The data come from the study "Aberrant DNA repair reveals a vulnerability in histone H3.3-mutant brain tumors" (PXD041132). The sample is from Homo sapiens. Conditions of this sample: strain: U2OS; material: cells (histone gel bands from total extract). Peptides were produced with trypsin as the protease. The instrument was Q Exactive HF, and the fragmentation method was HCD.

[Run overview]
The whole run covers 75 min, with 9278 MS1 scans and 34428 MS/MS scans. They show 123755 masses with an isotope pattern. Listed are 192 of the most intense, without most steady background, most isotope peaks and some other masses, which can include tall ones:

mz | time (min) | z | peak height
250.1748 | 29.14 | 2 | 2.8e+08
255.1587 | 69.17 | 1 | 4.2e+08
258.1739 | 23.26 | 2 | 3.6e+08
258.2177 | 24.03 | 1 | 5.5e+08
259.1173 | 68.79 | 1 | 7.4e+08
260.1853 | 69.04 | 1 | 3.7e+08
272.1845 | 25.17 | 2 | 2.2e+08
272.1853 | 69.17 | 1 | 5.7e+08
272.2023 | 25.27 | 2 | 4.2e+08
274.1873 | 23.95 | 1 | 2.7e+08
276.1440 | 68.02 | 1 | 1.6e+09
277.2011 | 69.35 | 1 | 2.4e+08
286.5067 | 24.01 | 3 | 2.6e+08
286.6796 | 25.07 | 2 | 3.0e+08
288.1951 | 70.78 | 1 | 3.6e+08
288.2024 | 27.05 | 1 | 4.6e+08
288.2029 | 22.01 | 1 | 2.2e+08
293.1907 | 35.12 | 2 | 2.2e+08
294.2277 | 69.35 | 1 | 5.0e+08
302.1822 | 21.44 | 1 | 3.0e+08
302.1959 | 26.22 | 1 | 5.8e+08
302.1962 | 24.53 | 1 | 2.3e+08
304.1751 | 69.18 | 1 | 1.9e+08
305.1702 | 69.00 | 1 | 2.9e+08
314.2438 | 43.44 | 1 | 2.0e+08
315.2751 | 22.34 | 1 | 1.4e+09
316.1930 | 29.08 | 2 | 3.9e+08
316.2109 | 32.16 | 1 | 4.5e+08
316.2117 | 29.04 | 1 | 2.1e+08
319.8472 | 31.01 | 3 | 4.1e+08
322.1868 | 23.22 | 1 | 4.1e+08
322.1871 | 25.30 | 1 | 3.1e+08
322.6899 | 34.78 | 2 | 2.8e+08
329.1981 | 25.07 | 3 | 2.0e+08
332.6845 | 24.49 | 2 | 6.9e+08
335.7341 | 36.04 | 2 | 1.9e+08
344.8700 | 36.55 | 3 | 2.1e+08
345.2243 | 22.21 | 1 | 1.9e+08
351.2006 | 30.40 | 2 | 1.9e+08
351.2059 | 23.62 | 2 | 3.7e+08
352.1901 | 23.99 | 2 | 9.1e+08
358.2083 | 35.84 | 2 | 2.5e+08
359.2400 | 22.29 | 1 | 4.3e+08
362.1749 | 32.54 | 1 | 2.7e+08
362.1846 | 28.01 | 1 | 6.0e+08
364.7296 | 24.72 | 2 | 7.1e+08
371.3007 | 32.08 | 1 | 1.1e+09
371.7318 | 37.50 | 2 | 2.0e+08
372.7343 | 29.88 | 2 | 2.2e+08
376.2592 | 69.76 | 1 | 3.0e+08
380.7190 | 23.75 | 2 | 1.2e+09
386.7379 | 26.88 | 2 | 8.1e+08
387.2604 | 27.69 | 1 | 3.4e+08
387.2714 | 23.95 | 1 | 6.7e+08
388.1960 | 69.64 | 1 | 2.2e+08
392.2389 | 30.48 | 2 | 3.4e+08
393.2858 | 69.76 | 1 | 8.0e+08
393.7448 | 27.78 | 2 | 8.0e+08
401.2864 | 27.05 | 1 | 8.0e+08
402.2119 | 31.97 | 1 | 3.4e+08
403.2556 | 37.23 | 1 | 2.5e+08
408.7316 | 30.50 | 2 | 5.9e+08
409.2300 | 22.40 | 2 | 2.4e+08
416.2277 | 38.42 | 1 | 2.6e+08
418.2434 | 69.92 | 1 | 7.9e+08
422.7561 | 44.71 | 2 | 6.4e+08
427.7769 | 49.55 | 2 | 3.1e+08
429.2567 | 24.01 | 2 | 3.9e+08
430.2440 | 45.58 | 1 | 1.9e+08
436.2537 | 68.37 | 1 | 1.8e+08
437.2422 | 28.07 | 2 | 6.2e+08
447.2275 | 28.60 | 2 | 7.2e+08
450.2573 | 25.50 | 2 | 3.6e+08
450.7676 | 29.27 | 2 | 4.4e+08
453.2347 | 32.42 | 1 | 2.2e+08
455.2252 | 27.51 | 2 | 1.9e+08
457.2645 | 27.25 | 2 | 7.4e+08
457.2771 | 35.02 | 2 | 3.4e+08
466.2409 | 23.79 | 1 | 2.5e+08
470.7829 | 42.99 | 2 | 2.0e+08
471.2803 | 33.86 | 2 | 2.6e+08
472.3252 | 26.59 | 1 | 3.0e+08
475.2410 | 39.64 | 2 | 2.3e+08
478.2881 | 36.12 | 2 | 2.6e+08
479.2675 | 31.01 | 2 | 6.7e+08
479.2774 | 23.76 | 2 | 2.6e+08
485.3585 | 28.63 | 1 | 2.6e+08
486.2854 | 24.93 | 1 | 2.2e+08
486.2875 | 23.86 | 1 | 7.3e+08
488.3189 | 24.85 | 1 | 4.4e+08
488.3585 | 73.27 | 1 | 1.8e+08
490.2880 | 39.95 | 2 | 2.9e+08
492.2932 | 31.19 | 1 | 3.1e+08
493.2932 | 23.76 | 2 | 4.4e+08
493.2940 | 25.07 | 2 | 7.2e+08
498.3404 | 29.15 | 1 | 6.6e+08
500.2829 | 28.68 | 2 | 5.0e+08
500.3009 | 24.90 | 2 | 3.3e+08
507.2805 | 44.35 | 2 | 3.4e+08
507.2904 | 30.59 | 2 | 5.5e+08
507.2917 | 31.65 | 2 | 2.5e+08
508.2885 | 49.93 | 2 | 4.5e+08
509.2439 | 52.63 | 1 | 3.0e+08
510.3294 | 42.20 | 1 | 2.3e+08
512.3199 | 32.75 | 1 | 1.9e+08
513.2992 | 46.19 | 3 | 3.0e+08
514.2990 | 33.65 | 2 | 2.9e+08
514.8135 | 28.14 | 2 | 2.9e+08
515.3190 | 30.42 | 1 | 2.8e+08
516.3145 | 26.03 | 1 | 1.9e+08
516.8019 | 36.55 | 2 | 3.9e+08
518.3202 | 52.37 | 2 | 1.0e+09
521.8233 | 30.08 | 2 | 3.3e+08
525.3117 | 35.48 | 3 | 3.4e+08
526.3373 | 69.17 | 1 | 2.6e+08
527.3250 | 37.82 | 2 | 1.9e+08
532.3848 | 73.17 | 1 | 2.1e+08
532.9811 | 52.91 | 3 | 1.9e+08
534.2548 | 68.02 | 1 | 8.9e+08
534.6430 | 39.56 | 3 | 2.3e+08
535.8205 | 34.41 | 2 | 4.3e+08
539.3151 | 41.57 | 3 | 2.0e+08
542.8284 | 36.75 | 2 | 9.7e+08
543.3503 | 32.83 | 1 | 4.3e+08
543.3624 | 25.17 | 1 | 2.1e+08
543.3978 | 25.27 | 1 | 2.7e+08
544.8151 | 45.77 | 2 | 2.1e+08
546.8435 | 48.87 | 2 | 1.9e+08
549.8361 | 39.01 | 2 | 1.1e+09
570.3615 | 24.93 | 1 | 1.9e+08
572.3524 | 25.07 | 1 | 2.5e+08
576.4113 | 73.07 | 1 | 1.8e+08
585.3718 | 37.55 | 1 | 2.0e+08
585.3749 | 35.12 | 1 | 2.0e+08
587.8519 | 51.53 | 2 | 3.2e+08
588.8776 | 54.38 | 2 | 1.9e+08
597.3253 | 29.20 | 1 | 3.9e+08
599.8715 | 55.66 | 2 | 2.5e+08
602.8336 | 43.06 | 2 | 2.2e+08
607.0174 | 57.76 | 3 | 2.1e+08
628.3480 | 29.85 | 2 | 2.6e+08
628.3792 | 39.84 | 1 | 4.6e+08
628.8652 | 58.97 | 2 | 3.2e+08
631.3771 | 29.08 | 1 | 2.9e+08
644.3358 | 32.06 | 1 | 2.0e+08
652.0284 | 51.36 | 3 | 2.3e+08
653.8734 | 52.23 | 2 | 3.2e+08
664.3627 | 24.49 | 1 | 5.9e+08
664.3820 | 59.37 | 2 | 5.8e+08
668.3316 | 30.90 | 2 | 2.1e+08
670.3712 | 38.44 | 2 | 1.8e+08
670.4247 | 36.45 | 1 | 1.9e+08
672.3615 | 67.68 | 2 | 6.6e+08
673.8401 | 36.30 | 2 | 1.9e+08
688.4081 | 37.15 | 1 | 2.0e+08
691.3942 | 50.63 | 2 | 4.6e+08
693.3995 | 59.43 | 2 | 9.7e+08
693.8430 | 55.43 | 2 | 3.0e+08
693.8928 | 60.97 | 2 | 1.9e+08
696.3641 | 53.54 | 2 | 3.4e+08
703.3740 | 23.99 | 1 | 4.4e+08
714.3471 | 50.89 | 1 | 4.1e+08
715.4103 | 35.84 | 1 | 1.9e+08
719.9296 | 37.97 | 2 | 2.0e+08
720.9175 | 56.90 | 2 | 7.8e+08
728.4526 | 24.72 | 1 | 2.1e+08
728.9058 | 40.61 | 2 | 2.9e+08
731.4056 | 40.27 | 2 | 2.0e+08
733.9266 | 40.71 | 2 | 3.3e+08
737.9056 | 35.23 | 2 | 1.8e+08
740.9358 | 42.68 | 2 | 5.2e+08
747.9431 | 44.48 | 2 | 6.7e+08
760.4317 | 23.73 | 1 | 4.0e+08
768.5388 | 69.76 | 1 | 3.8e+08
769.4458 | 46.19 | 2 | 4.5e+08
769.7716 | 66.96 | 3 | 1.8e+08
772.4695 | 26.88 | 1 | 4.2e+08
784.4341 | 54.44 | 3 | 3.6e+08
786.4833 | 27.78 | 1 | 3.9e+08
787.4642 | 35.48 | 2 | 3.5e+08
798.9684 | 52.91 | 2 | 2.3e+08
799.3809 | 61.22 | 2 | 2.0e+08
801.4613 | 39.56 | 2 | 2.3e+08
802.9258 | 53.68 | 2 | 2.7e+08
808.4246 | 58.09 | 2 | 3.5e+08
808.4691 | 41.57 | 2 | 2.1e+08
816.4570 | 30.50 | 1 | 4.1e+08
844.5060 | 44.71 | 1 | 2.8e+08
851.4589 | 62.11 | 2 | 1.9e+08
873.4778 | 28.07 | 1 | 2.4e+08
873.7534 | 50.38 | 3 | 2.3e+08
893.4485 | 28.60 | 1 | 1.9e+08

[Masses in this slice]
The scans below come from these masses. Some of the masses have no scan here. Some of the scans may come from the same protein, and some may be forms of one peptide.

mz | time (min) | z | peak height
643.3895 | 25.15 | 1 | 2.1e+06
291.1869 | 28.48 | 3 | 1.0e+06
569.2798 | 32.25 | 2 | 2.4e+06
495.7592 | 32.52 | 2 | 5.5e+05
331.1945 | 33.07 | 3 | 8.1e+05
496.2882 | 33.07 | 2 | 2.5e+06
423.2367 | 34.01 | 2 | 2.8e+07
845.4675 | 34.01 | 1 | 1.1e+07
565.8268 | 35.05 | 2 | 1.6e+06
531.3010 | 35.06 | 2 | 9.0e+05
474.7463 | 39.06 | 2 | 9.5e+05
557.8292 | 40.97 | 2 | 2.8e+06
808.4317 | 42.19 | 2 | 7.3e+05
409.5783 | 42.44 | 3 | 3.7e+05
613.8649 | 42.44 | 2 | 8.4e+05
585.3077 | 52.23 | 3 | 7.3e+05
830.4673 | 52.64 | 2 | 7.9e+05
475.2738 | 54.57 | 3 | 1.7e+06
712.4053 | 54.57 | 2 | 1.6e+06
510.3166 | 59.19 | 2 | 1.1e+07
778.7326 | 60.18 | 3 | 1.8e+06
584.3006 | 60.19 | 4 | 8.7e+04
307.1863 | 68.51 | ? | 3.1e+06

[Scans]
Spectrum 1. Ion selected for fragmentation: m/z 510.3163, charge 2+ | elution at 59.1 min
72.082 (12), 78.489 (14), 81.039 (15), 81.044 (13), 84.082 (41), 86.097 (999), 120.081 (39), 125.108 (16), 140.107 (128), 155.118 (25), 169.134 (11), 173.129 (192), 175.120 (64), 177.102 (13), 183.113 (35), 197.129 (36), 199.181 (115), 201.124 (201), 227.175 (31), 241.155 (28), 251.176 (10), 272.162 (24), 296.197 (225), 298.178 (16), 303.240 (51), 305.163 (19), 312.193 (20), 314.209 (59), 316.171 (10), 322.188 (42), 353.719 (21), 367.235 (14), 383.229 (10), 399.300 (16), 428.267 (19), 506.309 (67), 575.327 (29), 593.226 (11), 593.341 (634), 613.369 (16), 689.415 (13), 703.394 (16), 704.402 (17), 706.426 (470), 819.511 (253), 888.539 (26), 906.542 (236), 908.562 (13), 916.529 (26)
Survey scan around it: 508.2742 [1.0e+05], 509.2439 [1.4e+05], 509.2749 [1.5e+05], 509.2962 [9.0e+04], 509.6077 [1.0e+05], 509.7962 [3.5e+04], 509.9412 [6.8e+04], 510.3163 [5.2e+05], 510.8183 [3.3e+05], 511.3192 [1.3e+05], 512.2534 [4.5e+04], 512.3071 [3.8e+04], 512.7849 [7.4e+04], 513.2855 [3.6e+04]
Peaks accounted for:
ion	m/z
immonium L/I	86.097
y4	593.341
y5	706.426
y6	819.511
y7	906.542
b3-H2O	296.197
b2	201.124
a2	173.129
int(LI-CO)	199.181
y3	506.309
y1	175.120
b3	314.209
y2	322.188
immonium F	120.081
b2-H2O	183.113
int(LI)	227.175
y4-H2O	575.327
y7-H2O	888.539
int(SK(prop))	272.162
y5^2+	353.719
y2-NH3	305.163
Peptide call: LSLISK(prop)FR
ID confidence: high, 90%
Next best: n/a

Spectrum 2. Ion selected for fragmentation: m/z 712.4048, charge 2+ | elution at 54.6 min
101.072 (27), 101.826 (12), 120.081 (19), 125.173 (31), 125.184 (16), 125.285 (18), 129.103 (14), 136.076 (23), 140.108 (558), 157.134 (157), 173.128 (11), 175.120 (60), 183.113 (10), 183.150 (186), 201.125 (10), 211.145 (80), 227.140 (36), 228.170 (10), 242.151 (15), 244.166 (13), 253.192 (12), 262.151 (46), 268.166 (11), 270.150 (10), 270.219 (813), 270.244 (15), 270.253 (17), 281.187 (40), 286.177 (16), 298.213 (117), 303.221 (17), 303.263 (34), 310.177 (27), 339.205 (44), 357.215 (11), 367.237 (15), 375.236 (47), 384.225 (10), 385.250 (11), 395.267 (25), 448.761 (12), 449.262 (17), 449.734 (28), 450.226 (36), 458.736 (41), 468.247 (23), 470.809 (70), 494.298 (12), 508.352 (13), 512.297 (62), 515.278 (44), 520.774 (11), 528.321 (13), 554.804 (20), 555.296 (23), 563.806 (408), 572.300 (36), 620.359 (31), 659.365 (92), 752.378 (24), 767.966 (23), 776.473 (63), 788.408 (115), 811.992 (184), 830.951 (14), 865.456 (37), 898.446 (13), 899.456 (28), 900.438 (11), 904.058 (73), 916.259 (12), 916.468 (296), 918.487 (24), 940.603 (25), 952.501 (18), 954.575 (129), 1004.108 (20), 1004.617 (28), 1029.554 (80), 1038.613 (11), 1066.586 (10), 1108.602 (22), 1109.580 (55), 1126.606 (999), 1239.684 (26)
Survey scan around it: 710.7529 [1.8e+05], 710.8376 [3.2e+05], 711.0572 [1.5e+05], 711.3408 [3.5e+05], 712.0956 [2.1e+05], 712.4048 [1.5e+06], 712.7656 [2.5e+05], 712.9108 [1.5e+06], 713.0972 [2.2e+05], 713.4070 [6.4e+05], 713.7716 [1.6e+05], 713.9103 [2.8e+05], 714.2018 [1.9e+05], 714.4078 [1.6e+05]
Peaks accounted for:
ion	m/z
y9	1126.606
a2	270.219
y9^2+	563.806
y7	916.468
int(LP-CO)	183.150
a1	157.134
b2	298.213
y6	788.408
y5	659.365
y8	1029.554
int(LP)	211.145
y4	512.297
y1	175.120
y9-NH3	1109.580
y3	375.236
y2	262.151
y8^2+	515.278
int(PIQ)	339.205
y7^2+	458.736
b2-NH3	281.187
y7-NH3^2+	450.226
y7-H2O^2+	449.734
immonium Q	101.072
y10	1239.684
b3	395.267
int(PIQEFH)	752.378
int(PIQE)	468.247
y9-NH3^2+	555.296
y9-H2O	1108.602
y9-H2O^2+	554.804
immonium F	120.081
int(IQ)	242.151
b4	508.352
int(LS-CO)	173.128
int(LS)	201.125
int(LS-H2O)	183.113
Peptide call: K(prop)LPIQEFHLSR
ID confidence: high, 90%
Next best: n/a

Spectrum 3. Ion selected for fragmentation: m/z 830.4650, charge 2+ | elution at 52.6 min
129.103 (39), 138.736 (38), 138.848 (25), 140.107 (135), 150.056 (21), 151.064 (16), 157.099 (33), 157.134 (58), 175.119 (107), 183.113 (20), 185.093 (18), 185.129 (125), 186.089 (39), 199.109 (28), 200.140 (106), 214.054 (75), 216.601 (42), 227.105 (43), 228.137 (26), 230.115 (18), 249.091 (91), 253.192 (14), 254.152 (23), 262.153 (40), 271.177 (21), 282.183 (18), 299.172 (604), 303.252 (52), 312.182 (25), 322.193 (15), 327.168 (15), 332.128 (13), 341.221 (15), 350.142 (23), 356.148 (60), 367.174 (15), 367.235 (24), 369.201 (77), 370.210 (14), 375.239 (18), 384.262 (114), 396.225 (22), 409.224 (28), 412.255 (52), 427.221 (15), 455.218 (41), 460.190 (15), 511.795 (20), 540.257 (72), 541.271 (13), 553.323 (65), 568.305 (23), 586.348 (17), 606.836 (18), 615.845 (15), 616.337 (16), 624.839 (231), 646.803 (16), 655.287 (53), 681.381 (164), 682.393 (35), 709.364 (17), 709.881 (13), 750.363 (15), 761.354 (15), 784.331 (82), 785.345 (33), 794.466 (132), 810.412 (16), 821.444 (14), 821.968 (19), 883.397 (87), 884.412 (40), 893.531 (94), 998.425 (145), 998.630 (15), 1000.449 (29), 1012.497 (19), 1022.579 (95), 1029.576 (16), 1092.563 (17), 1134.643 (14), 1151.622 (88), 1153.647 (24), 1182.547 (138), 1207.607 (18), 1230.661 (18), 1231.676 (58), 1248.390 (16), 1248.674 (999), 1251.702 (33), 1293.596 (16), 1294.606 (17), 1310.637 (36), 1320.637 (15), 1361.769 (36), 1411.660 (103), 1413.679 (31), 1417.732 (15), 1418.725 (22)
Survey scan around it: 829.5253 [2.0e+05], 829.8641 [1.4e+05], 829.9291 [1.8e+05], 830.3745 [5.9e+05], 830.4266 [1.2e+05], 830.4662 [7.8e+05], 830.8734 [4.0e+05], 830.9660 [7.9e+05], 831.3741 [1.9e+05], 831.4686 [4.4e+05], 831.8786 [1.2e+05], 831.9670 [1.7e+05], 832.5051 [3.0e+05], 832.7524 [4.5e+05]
Peaks accounted for:
ion	m/z
y10	1248.674
b3	299.172
y10^2+	624.839
y5	681.381
y6	794.466
b2	185.129
a4	384.262
y1	175.119
int(NL-CO)	200.140
y8	1022.579
y7	893.531
y9	1151.622
y3	369.201
y4	553.323
int(PEE)	356.148
a2	157.134
b4	412.255
int(PE)	227.105
int(PEEV)	455.218
int(AN)	186.089
y11	1361.769
int(PE-CO)	199.109
int(NL)	228.137
y2	312.182
int(ANLP)	396.225
a3	271.177
y8^2+	511.795
y10-H2O	1230.661
int(VIQ)	341.221
b7-NH3	750.363
int(QK(prop)G)	370.210
Peptide call: LANLPEEVIQK(prop)GHR
ID confidence: high, 90%
Next best: n/a

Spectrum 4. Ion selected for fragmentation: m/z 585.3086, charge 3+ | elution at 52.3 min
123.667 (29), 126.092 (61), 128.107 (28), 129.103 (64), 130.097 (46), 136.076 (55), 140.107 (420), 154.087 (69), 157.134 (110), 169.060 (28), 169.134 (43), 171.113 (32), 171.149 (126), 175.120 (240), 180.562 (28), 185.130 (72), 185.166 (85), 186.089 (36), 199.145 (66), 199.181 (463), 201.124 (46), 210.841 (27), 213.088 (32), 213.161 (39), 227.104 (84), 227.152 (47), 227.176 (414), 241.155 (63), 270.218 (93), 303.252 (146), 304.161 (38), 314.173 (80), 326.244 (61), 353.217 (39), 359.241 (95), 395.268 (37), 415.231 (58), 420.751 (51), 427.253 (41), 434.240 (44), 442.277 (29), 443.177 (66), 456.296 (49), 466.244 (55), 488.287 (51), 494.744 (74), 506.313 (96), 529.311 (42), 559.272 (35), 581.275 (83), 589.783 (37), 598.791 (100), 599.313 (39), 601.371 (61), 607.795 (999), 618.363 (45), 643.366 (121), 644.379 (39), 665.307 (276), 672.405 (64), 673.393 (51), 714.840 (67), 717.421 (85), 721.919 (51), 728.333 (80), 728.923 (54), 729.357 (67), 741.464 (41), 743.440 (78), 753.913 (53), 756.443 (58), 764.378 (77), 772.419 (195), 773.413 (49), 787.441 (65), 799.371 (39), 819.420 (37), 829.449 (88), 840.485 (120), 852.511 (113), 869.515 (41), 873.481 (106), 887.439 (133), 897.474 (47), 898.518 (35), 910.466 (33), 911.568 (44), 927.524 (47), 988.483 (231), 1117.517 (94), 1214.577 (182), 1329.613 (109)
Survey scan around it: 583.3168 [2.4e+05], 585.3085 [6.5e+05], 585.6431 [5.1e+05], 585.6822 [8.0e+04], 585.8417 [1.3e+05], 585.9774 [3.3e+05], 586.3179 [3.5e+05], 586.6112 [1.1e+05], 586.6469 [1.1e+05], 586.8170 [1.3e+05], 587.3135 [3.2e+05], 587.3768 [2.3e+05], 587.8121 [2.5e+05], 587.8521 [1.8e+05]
Peaks accounted for:
ion	m/z
y9^2+	607.795
a2	199.181
b2	227.176
y10^2+	665.307
y1	175.120
y7	988.483
y5	772.419
y9	1214.577
y6	887.439
int(VV-CO)	171.149
y4	643.366
y10	1329.613
y9-H2O^2+	598.791
y3	506.313
y2	359.241
y8	1117.517
int(LV-CO)	185.166
int(PE)	227.104
int(VVD)	314.173
y12^2+	764.378
y7^2+	494.744
y11^2+	714.840
int(VV)	199.145
int(DPET)	443.177
b3	326.244
int(LVVD)	427.253
int(LV)	213.161
y8^2+	559.272
int(DP)	213.088
Peptide call: LLVVDPETDEHFK(prop)R
ID confidence: high, 90%
Next best: n/a

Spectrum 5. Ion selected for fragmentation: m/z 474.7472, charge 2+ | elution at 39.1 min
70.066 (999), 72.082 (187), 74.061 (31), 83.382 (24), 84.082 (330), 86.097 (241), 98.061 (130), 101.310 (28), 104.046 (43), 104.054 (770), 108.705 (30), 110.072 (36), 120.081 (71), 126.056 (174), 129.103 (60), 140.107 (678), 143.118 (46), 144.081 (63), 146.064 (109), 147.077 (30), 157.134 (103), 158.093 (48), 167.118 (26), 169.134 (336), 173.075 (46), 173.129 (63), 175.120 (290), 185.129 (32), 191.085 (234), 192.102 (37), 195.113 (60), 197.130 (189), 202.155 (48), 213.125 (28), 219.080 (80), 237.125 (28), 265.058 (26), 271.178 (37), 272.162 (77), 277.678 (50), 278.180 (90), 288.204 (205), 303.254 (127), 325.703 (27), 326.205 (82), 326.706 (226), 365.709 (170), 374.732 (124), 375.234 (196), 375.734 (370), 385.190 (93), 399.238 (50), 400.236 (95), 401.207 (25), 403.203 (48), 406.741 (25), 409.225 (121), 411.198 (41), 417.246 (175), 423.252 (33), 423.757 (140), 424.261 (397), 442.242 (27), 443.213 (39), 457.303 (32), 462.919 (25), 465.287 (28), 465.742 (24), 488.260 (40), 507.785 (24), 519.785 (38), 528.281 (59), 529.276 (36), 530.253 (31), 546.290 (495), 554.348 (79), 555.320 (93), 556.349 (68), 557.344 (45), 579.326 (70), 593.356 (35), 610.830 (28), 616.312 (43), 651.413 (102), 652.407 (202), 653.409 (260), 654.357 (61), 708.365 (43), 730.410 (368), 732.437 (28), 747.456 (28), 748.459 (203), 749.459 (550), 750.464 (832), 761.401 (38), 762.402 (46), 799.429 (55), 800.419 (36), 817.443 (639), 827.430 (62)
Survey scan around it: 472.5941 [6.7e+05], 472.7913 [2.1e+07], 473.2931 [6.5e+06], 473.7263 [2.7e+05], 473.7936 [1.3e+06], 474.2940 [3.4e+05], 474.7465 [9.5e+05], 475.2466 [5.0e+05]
Peaks accounted for:
ion	m/z
immonium M	104.054
y6	817.443
y4	546.290
y5	730.410
y1	175.120
immonium L/I	86.097
a2	191.085
y2	288.204
y3	417.246
y5^2+	365.709
y6^2+	409.225
b3-H2O	385.190
b2	219.080
y4-H2O	528.281
y6-H2O	799.429
y3-H2O	399.238
b3	403.203
y1-NH3	158.093
int(K(prop)EE)	443.213
y2-NH3	271.178
y6-NH3	800.419
int(SK(prop)E)	401.207
parent-H2O^2+	465.742
Peptide call: MSK(prop)EELR
ID confidence: high, 90%
Next best: n/a

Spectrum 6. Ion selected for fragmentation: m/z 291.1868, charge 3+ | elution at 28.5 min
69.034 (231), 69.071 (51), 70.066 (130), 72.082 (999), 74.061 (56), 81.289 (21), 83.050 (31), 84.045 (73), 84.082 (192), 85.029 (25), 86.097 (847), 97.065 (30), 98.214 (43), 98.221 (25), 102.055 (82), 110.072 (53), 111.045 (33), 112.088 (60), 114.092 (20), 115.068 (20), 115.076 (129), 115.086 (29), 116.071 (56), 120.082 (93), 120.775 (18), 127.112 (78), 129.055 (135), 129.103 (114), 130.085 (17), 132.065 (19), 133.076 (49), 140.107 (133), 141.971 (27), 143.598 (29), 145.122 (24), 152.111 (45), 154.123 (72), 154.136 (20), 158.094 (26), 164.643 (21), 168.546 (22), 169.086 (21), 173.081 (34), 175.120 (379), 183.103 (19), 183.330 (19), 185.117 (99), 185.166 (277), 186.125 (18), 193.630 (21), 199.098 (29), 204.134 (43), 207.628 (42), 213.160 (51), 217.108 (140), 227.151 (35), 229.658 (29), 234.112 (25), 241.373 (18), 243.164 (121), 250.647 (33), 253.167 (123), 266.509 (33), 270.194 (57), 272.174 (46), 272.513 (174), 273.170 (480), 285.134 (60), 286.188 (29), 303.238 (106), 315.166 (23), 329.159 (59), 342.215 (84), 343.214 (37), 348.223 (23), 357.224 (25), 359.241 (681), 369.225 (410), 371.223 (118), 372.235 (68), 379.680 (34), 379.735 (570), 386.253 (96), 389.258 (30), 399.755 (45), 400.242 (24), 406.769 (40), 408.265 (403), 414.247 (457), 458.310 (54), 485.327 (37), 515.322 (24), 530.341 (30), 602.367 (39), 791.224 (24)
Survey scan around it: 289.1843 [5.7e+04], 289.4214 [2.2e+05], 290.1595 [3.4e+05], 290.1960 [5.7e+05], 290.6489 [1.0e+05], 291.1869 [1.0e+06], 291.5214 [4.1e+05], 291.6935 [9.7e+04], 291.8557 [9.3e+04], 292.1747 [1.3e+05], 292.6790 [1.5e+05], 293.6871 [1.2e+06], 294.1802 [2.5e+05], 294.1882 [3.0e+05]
Peaks accounted for:
ion	m/z
immonium V	72.082
immonium L/I	86.097
y2	359.241
y6^2+	379.735
b4	414.247
y1	175.120
b2-NH3	253.167
y6-NH3^2+	371.223
a4	386.253
y2-NH3	342.215
immonium R-NH3	112.088
b2	270.194
y3	458.310
b4^2+	207.628
y5	602.367
y3^2+	229.658
y1-NH3	158.094
b3	357.224
y4	515.322
Peptide call: IRSGVK(prop)R
ID confidence: high, 90%
Next best: n/a

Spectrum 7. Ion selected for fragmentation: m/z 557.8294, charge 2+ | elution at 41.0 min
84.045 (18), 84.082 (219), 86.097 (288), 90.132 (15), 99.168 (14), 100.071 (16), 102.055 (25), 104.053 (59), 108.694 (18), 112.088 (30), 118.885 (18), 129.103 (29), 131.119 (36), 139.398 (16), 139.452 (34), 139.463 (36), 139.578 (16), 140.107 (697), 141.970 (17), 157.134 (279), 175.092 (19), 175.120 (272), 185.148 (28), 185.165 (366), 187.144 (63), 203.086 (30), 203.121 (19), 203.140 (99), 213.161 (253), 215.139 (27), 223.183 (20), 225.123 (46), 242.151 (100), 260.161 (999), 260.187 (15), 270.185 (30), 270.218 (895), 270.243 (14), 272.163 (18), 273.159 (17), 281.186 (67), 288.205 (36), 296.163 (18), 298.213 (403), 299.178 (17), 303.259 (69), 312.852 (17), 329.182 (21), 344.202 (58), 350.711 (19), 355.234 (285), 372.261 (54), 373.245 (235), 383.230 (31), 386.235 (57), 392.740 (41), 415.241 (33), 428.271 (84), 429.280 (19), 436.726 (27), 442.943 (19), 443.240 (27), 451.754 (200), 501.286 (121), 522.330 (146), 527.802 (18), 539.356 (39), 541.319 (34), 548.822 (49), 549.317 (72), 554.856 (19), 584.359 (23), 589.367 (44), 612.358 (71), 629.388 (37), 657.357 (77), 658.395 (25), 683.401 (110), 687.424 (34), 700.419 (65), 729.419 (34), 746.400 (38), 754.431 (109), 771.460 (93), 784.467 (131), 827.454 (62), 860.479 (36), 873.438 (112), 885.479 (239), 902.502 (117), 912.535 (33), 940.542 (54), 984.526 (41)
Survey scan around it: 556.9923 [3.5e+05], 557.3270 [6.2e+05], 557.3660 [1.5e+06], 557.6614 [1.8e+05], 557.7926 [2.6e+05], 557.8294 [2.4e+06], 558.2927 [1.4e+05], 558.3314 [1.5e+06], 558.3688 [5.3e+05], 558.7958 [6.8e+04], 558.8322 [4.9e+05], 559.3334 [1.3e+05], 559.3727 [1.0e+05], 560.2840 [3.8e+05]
Peaks accounted for:
ion	m/z
a2	185.165
immonium L/I	86.097
y1	175.120
b2	213.161
y8-NH3	885.479
y8^2+	451.754
y9^2+	501.286
y8	902.502
y6-NH3	683.401
y7-NH3	754.431
y7	771.460
parent-NH3^2+	549.317
y5-NH3	612.358
y6	700.419
b8	827.454
immonium M	104.053
b3	344.202
y7^2+	386.235
b9	940.542
parent-H2O^2+	548.822
y5	629.388
y2	288.205
y4-NH3	541.319
b4	415.241
immonium R-NH3	112.088
y8-NH3^2+	443.240
y6^2+	350.711
Peptide call: LVMAAANRLR
ID confidence: very high, 99%
Next best: n/a

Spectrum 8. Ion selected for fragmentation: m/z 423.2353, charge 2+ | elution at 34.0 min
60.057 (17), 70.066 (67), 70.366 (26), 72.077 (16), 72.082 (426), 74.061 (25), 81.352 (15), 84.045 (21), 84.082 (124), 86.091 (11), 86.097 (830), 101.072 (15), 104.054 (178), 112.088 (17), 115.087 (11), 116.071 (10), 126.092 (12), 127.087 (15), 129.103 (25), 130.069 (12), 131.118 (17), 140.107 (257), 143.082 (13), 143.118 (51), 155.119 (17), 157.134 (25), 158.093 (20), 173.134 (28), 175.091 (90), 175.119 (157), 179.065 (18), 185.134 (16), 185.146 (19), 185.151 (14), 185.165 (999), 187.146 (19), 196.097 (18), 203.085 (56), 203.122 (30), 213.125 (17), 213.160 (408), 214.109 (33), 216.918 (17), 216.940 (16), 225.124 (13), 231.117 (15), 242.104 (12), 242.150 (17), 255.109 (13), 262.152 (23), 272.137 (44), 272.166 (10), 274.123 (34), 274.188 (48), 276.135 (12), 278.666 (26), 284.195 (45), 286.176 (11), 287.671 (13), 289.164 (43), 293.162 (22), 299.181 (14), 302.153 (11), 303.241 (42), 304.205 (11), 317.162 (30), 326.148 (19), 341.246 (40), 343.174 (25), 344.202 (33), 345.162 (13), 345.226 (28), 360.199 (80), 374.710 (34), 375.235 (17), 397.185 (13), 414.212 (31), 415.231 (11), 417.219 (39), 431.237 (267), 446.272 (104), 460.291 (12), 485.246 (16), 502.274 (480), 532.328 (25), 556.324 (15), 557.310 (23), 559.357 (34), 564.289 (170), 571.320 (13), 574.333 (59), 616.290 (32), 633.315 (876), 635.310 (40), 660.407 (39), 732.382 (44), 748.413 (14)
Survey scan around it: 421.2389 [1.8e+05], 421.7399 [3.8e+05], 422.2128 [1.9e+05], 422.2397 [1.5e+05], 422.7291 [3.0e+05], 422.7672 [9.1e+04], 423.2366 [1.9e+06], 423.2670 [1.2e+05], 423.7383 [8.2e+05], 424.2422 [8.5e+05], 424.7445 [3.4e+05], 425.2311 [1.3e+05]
Relative to scan 7, the neutral mass is about 269.19 Da lighter. The peaks in common include scan 7's b2, b3, b4 and y1. Moved by the same mass, divided by the ion's charge: that scan's y5 to 360.199 (y3 here), y6 to 431.237 (y4 here), y7 to 502.274 (y5 here), y8 to 633.315 (y6 here), y8^2+ to 317.162 (y6^2+ here).
Peaks accounted for:
ion	m/z
a2	185.165
y6	633.315
immonium L/I	86.097
y5	502.274
immonium V	72.082
b2	213.160
y4	431.237
immonium M	104.054
y1	175.119
int(MA-CO)	175.091
y3	360.199
int(MA)	203.085
y7	732.382
y2-NH3	272.137
y2	289.164
int(MAA)	274.123
b3	344.202
y6-NH3	616.290
y4-NH3	414.212
int(VM-CO)	203.122
y6^2+	317.162
y3-NH3	343.174
b6	557.310
y1-NH3	158.093
immonium R-NH3	112.088
y5-NH3	485.246
int(VM)	231.117
int(MAAA)	345.162
int(AA)	143.082
b4	415.231
int(VMA)	302.153
int(AA-CO)	115.087
Peptide call: LVMAAANR
ID confidence: very high, 99%
Next best: n/a

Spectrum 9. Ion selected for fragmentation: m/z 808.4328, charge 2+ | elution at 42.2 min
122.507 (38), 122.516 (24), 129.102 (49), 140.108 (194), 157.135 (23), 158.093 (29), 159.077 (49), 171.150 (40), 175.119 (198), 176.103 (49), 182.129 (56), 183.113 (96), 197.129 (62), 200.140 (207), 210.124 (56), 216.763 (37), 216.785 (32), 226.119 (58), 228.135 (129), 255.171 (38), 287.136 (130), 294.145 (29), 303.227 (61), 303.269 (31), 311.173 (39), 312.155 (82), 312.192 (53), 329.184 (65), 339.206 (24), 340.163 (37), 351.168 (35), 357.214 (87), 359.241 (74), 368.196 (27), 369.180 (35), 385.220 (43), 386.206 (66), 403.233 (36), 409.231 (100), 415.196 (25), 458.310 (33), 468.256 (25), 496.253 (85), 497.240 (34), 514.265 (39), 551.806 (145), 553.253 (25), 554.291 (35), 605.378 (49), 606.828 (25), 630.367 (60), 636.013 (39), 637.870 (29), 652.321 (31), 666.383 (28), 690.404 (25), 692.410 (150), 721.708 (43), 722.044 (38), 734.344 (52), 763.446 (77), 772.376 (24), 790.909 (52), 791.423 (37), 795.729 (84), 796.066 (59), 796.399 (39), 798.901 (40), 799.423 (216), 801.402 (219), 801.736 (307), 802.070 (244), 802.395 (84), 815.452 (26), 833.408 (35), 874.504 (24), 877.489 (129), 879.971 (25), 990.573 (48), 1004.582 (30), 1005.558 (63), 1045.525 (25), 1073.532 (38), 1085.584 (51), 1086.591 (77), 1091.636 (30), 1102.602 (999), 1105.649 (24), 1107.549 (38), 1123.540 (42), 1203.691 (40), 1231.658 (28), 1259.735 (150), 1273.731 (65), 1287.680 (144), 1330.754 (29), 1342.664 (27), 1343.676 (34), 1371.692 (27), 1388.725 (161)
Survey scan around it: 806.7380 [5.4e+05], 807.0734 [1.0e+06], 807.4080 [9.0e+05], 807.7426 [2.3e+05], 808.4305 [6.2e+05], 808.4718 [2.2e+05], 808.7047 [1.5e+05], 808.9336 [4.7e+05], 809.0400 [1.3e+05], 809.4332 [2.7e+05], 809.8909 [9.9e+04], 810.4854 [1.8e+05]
Peaks accounted for:
ion	m/z
y9	1102.602
parent-H2O^2+	799.423
a2	200.140
y1	175.119
y12	1388.725
y5	692.410
y9^2+	551.806
y11	1287.680
int(TGQ)	287.136
b2	228.135
y7	877.489
b5-H2O	496.253
b3-NH3	312.155
y6	763.446
y2	359.241
b4	386.206
b3	329.184
y8	1005.558
int(QP)	226.119
b2-H2O	210.124
y9-NH3	1085.584
y4	605.378
int(TG)	159.077
b3-H2O	311.173
b5	514.265
int(PQN)	340.163
b4-NH3	369.180
b5-NH3	497.240
y3	458.310
y1-NH3	158.093
y12-NH3	1371.692
b4-H2O	368.196
y10-H2O^2+	606.828
Peptide call: QVTGQPQNASFVK(prop)R
ID confidence: high, 90%
Next best: n/a

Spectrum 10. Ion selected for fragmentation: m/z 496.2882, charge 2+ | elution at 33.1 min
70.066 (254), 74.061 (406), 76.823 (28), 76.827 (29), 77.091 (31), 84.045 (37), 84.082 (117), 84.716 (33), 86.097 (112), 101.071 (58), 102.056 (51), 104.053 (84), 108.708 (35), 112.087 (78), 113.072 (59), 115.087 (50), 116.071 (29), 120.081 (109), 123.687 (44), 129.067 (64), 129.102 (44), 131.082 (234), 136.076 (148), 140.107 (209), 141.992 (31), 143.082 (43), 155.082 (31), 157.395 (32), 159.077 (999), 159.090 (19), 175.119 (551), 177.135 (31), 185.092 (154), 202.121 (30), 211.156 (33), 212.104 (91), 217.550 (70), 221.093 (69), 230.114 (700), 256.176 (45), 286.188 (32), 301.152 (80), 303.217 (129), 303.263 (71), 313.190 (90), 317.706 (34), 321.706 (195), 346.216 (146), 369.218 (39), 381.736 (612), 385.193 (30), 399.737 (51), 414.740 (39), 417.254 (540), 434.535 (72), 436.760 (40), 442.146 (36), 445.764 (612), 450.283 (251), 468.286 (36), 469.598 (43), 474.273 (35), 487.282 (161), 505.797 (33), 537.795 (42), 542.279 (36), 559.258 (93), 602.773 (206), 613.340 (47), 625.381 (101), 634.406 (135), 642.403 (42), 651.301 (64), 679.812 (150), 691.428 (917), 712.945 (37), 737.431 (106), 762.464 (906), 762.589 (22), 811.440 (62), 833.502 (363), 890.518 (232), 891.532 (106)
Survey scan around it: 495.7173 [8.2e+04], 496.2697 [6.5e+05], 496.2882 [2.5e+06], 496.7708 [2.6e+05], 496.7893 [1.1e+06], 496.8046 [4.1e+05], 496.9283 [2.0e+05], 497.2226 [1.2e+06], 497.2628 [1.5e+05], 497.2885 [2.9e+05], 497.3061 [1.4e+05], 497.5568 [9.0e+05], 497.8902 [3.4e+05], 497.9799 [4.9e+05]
Peaks accounted for:
ion	m/z
b2	159.077
y5	691.428
y6	762.464
b3	230.114
y6^2+	381.736
y8^2+	445.764
y1	175.119
y7^2+	417.254
a1	74.061
y7	833.502
y3	450.283
a2	131.082
y8	890.518
parent-H2O^2+	487.282
y5^2+	346.216
y4	634.406
y2	303.217
immonium K-NH3	84.082
immonium F	120.081
b3-H2O	212.104
int(AGK(prop))	313.190
b4	301.152
immonium R-NH3	112.087
int(GA)	129.067
int(GA-CO)	101.071
int(AA-CO)	115.087
int(AA)	143.082
y4^2+	317.706
y2-NH3	286.188
a3	202.121
Peptide call: TGAAGK(prop)FKR
ID confidence: high, 90%
Next best: n/a

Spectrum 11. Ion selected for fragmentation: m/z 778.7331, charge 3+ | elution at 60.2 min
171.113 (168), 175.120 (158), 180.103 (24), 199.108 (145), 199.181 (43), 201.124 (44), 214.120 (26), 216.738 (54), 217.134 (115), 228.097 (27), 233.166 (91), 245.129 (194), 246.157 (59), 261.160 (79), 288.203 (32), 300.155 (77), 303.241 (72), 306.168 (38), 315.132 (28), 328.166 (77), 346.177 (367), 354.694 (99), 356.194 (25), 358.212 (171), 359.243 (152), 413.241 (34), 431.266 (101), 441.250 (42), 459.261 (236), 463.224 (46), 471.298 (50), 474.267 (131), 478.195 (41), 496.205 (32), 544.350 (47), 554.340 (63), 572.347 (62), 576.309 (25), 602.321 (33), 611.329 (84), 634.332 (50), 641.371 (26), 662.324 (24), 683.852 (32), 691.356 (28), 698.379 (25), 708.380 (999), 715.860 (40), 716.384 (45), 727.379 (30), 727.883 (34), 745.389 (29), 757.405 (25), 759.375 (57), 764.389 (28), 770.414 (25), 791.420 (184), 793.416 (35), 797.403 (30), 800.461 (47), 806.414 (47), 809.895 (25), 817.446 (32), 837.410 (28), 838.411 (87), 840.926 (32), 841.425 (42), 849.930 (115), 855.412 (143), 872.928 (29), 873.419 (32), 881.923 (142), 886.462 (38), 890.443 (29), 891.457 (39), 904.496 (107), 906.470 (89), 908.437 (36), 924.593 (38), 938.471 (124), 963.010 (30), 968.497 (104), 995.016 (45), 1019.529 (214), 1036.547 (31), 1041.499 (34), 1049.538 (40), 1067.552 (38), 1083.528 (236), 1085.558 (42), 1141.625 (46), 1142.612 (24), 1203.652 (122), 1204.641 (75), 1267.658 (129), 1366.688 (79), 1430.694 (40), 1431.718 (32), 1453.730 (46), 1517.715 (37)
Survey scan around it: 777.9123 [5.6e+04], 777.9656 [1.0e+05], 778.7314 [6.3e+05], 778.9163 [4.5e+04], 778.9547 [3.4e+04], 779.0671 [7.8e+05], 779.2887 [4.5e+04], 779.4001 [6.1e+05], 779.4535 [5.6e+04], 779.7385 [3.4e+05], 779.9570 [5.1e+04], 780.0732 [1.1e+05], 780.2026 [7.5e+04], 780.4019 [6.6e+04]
Peaks accounted for:
ion	m/z
y6	708.380
b3	346.177
b4	459.261
y9	1083.528
y9-CH4SO	1019.529
int(PF)	245.129
y7-CH4SO	791.420
int(PFL)	358.212
a2	171.113
y1	175.120
y3	359.243
b2	199.108
y7	855.412
y15^2+	881.923
y4	474.267
y10	1267.658
y16^2+	938.471
y10-CH4SO	1203.652
y15-CH4SO^2+	849.930
int(PF-CO)	217.134
y8-CH4SO	904.496
y8	968.497
a4	431.266
y6^2+	354.694
int(FL-CO)	233.166
y16-CH4SO^2+	906.470
y14^2+	838.411
y5	611.329
b12	1366.688
int(FL)	261.160
int(K(prop)D)	300.155
b3-H2O	328.166
b5-H2O	554.340
b5	572.347
y2	246.157
y12^2+	759.375
y10^2+	634.332
int(PFLL)	471.298
y14-CH4SO^2+	806.414
a5	544.350
y17^2+	995.016
int(LS)	201.124
b4-H2O	441.250
y11	1430.694
b10-H2O	1049.538
y11^2+	715.860
b9-H2O	886.462
b10	1067.552
y5^2+	306.168
y12-CH4SO^2+ 13C	727.883
int(K(prop)DL)	413.241
b12^2+	683.852
y15-NH3^2+	873.419
b8	817.446
y17-CH4SO^2+	963.010
y12-CH4SO^2+	727.379
y15-H2O^2+	872.928
y7-H2O	837.410
y6-NH3	691.356
b6-H2O	641.371
y13^2+	809.895
int(YK(prop)DL)	576.309
b7-H2O	698.379
parent-CH4SO^3+	757.405
Peptide call: TPFLLSGTSYK(prop)DLM(ox)PHDLAR
ID confidence: high, 90%
Next best: n/a

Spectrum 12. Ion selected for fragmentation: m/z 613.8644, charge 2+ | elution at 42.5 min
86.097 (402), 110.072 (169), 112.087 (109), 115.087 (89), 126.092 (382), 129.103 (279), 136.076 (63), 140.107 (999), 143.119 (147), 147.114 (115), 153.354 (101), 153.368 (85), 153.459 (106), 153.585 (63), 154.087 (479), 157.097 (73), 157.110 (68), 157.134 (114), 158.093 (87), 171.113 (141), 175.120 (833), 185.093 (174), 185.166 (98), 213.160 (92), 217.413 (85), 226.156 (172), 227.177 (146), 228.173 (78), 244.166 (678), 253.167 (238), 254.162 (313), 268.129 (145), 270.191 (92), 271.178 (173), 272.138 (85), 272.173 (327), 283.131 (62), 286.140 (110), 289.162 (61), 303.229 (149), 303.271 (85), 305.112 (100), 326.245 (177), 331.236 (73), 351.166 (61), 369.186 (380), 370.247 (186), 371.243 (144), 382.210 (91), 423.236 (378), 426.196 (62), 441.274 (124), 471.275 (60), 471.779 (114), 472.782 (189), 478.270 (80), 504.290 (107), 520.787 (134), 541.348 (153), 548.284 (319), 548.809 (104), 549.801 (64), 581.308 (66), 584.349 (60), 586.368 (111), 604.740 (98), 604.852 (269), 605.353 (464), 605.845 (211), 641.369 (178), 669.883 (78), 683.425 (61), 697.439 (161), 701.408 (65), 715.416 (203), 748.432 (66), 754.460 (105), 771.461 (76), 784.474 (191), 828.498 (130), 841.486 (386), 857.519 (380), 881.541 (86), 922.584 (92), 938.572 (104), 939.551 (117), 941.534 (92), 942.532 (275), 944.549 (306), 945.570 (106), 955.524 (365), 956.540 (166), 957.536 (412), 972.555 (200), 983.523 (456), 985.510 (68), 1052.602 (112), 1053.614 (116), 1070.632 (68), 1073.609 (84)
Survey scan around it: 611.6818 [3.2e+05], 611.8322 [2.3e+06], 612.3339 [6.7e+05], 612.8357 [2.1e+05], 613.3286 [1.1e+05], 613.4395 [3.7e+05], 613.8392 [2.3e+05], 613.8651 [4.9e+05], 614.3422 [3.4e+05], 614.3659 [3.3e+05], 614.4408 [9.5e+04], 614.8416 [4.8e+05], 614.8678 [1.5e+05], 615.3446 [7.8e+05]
Peaks accounted for:
ion	m/z
y1	175.120
parent-NH3^2+	605.353
y7	957.536
immonium L/I	86.097
parent-H2O^2+	604.852
b2-NH3	253.167
y5	715.416
b5	641.369
a3	371.243
y6	828.498
b8 13C	1053.614
b8	1052.602
y4	586.368
immonium R-NH3	112.087
b6	754.460
y8-NH3^2+	548.809
b7	938.572
b2	270.191
b3-NH3	382.210
y1-NH3	158.093
y2-NH3	272.138
y1-H2O	157.110
y2	289.162
Peptide call: IREIELK(prop)NR
ID confidence: high, 90%
Next best: n/a

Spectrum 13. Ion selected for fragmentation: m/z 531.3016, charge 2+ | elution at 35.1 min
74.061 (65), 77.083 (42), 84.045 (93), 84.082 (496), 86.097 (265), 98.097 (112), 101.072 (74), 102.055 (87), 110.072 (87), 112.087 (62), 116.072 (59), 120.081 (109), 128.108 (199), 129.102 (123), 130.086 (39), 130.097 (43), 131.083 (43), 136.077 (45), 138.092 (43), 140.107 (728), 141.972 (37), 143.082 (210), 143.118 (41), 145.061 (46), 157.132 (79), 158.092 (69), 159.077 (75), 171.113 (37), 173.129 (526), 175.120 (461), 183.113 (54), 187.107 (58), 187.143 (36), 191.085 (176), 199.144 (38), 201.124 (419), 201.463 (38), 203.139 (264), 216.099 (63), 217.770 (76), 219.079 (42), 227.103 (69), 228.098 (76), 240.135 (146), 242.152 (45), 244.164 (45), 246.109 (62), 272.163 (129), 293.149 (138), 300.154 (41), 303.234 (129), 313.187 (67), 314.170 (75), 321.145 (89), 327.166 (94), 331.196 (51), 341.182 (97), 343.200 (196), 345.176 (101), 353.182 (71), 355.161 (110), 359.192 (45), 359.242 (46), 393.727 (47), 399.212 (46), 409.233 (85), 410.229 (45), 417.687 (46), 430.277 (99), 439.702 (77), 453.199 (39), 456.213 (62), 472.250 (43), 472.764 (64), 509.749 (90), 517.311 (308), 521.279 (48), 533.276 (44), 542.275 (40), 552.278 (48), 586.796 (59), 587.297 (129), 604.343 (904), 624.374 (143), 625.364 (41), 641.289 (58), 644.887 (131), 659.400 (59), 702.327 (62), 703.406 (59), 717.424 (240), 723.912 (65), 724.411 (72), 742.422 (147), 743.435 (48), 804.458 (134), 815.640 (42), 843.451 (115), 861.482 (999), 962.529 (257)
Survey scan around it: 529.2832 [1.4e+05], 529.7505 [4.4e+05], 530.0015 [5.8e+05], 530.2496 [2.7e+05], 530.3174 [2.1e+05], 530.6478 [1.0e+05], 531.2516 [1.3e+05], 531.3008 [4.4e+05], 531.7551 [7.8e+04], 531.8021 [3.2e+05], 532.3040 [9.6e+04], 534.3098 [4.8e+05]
Peaks accounted for:
ion	m/z
y8	861.482
y5	604.343
a2	173.129
y1	175.120
b2	201.124
y4	517.311
immonium L/I	86.097
y9	962.529
y6	717.424
int(SAK(prop))	343.200
b3-H2O	240.135
y7	804.458
b4	345.176
y3	430.277
b4-H2O	327.166
int(TGS-H2O)	228.098
int(TG)	159.077
y1-NH3	158.092
immonium T	74.061
y9-H2O^2+	472.764
int(TGS)	246.109
immonium R-NH3	112.087
b2-H2O	183.113
y7-H2O^2+	393.727
int(GS)	145.061
y2	359.242
int(TGSL)	359.192
int(TG-CO)	131.083
Peptide call: VTGSLSSAK(prop)R
ID confidence: high, 90%
Next best: n/a

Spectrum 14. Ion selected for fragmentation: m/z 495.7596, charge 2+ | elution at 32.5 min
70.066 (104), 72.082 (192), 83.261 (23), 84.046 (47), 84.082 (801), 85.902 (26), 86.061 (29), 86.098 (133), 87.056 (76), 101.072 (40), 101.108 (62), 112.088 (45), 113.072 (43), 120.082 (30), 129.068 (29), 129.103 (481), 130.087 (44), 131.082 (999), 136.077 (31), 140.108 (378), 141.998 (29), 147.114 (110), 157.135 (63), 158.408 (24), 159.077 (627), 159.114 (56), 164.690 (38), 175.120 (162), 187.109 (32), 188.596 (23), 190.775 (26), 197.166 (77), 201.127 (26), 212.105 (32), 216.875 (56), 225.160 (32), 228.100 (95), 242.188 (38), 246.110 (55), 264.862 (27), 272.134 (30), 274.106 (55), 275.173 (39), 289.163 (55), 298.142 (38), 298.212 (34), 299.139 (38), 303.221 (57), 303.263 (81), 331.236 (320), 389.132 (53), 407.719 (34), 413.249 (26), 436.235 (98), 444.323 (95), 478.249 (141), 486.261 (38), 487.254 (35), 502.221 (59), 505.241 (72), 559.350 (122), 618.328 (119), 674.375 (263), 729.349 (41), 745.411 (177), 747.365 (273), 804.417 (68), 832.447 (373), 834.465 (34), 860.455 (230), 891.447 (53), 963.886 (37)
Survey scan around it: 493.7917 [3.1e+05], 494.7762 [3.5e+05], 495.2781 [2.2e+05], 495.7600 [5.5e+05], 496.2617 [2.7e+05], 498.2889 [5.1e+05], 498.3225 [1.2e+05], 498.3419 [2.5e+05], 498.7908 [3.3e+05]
Peaks accounted for:
ion	m/z
a2	131.082
immonium K-NH3	84.082
b2	159.077
y1-H2O	129.103
y7	832.447
y2	331.236
y5	674.375
y6	745.411
immonium L/I	86.098
y4	559.350
y1	147.114
y3	444.323
b3-H2O	228.100
immonium K	101.108
b3	246.110
int(SAD)	274.106
int(SADD)	389.132
y1-NH3	130.087
b4-H2O	299.139
parent-NH3^2+	487.254
int(IK(prop))	298.212
y7-H2O^2+	407.719
Peptide call: SASADDIK(prop)K
ID confidence: high, 90%
Next best: n/a

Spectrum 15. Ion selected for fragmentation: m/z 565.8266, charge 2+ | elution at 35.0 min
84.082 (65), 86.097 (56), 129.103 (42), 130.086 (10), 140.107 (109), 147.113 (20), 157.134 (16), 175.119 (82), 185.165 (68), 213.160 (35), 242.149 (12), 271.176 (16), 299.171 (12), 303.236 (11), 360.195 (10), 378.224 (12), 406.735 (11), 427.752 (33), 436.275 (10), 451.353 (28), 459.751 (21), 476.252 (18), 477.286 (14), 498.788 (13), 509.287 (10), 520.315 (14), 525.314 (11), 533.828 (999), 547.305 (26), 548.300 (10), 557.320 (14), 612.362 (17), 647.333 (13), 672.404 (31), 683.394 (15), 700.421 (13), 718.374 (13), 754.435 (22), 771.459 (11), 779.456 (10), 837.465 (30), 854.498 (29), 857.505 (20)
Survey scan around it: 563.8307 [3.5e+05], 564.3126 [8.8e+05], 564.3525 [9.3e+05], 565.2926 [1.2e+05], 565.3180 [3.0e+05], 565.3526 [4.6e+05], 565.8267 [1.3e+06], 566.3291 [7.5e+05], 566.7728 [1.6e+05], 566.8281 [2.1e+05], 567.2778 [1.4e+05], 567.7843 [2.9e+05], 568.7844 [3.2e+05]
Relative to scan 7, the neutral mass is about 15.99 Da heavier. Recurring here: that scan's b2, y1, y6 and y7. Shifted by that mass, divided by the ion's charge: that scan's b3 to 360.195, y8^2+ to 459.751, y9^2+ to 509.287.
Peaks accounted for:
ion	m/z
parent-CH4SO^2+	533.828
y1	175.119
a2	185.165
immonium L/I	86.097
b2	213.160
y8-CH4SO^2+	427.752
y8-CH4SO	854.498
y7-NH3	754.435
y8^2+	459.751
y5-NH3	612.362
y2-NH3	271.176
y6-NH3	683.394
y9-CH4SO^2+	477.286
parent-NH3^2+	557.320
y6	700.421
y7	771.459
y9^2+	509.287
b8-CH4SO	779.456
b3	360.195
Peptide call: LVM(ox)AAANRLR
ID confidence: very high, 99%
Next best: n/a

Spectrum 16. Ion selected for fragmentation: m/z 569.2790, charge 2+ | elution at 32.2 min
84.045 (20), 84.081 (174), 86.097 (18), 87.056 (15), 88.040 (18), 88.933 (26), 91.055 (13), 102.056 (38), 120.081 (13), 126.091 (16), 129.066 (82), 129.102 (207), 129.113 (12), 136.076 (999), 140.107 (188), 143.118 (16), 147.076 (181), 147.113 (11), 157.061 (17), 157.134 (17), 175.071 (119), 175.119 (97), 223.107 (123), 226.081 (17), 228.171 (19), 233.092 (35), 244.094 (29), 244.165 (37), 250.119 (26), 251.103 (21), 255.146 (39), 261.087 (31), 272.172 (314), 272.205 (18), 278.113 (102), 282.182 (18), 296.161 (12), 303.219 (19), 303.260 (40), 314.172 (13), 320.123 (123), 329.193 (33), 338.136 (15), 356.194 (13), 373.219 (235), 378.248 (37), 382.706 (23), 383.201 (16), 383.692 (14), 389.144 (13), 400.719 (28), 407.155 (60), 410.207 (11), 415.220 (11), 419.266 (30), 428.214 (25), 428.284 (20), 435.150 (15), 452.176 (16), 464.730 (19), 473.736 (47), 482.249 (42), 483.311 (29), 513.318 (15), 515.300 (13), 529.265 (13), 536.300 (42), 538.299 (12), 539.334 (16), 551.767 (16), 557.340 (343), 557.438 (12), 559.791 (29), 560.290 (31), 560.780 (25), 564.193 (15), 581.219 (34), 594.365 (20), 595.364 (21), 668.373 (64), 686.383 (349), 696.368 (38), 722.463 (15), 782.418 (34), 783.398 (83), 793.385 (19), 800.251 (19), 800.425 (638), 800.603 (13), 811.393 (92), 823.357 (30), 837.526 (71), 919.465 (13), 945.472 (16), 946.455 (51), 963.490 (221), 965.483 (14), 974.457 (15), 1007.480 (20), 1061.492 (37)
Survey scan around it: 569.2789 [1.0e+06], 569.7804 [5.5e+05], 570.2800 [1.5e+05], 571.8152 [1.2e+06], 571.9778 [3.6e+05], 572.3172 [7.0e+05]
Peaks accounted for:
ion	m/z
immonium Y	136.076
y6	800.425
y5	686.383
y4	557.340
y2	272.172
y3	373.219
y7	963.490
a2	147.076
int(SY-CO)	223.107
b3-H2O	320.123
b2	175.071
int(YN)	278.113
y1	175.119
y6-NH3	783.398
y5-H2O	668.373
int(YNE)	407.155
y7-NH3	946.455
y7-NH3^2+	473.736
y7^2+	482.249
y2-NH3	255.146
immonium E	102.056
int(SY-H2O)	233.092
b5	581.219
y6-H2O	782.418
int(NE)	244.094
y6^2+	400.719
int(YN-CO)	250.119
int(NEK(prop))	428.214
int(SY)	251.103
immonium E-H2O	84.045
b2-H2O	157.061
int(NE-H2O)	226.081
b4	452.176
y7-H2O	945.472
y4-H2O	539.334
b5-NH3	564.193
b3	338.136
immonium N	87.056
b4-NH3	435.150
int(EK(prop))	314.172
int(NEK(prop)T)	529.265
int(YNE-H2O)	389.144
y3-NH3	356.194
immonium R	129.113
int(EK(prop)-H2O)	296.161
int(EK(prop)T)	415.220
Peptide call: SSYNEK(prop)TPR
ID confidence: high, 90%
Next best: n/a

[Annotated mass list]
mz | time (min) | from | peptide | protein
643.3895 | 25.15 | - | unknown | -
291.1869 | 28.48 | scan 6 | IRSGVK(prop)R | FEN1
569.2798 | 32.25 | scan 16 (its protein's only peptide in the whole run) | SSYNEK(prop)TPR | BPNT2 (rests on one peptide)
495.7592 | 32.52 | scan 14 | SASADDIK(prop)K | DNAJB2
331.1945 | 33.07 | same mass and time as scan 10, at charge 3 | TGAAGK(prop)FKR | FEN1
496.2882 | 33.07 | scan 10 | TGAAGK(prop)FKR | FEN1
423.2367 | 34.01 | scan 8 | LVMAAANR | HADHB
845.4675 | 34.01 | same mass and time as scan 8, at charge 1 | LVMAAANR | HADHB
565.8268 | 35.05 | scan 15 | LVM(ox)AAANRLR | HADHB
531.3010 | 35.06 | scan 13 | VTGSLSSAK(prop)R | FEN1
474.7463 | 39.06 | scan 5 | MSK(prop)EELR | ERI1
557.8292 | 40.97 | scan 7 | LVMAAANRLR | HADHB
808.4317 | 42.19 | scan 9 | QVTGQPQNASFVK(prop)R | TOR1AIP1
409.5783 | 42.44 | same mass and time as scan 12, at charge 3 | IREIELK(prop)NR | SRSF9
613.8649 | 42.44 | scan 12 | IREIELK(prop)NR | SRSF9
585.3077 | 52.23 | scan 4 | LLVVDPETDEHFK(prop)R | NHERF2
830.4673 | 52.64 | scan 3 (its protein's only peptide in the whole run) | LANLPEEVIQK(prop)GHR | MSH6 (rests on one peptide)
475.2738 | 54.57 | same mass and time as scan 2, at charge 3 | K(prop)LPIQEFHLSR | FEN1
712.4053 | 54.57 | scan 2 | K(prop)LPIQEFHLSR | FEN1
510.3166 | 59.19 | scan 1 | LSLISK(prop)FR | HADHB (or a close relative)
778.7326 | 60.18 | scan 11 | TPFLLSGTSYK(prop)DLM(ox)PHDLAR | HADHB
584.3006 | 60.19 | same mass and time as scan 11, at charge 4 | TPFLLSGTSYK(prop)DLM(ox)PHDLAR | HADHB
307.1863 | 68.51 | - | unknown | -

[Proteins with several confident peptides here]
- Scans 1, 7, 8, 11 and 15: 4 peptides of Trifunctional enzyme subunit beta, mitochondrial (HADHB, P55084). These scans cover residues 62-81, 196-203 and 437-446 of its 474 residues. 1 of the peptides could also come from a close relative.
- Scans 2, 6, 10 and 13: 4 peptides of Flap endonuclease 1 (FEN1, P39748). These scans cover residues 201-211, 321-327, 346-355 and 370-378 of its 380 residues.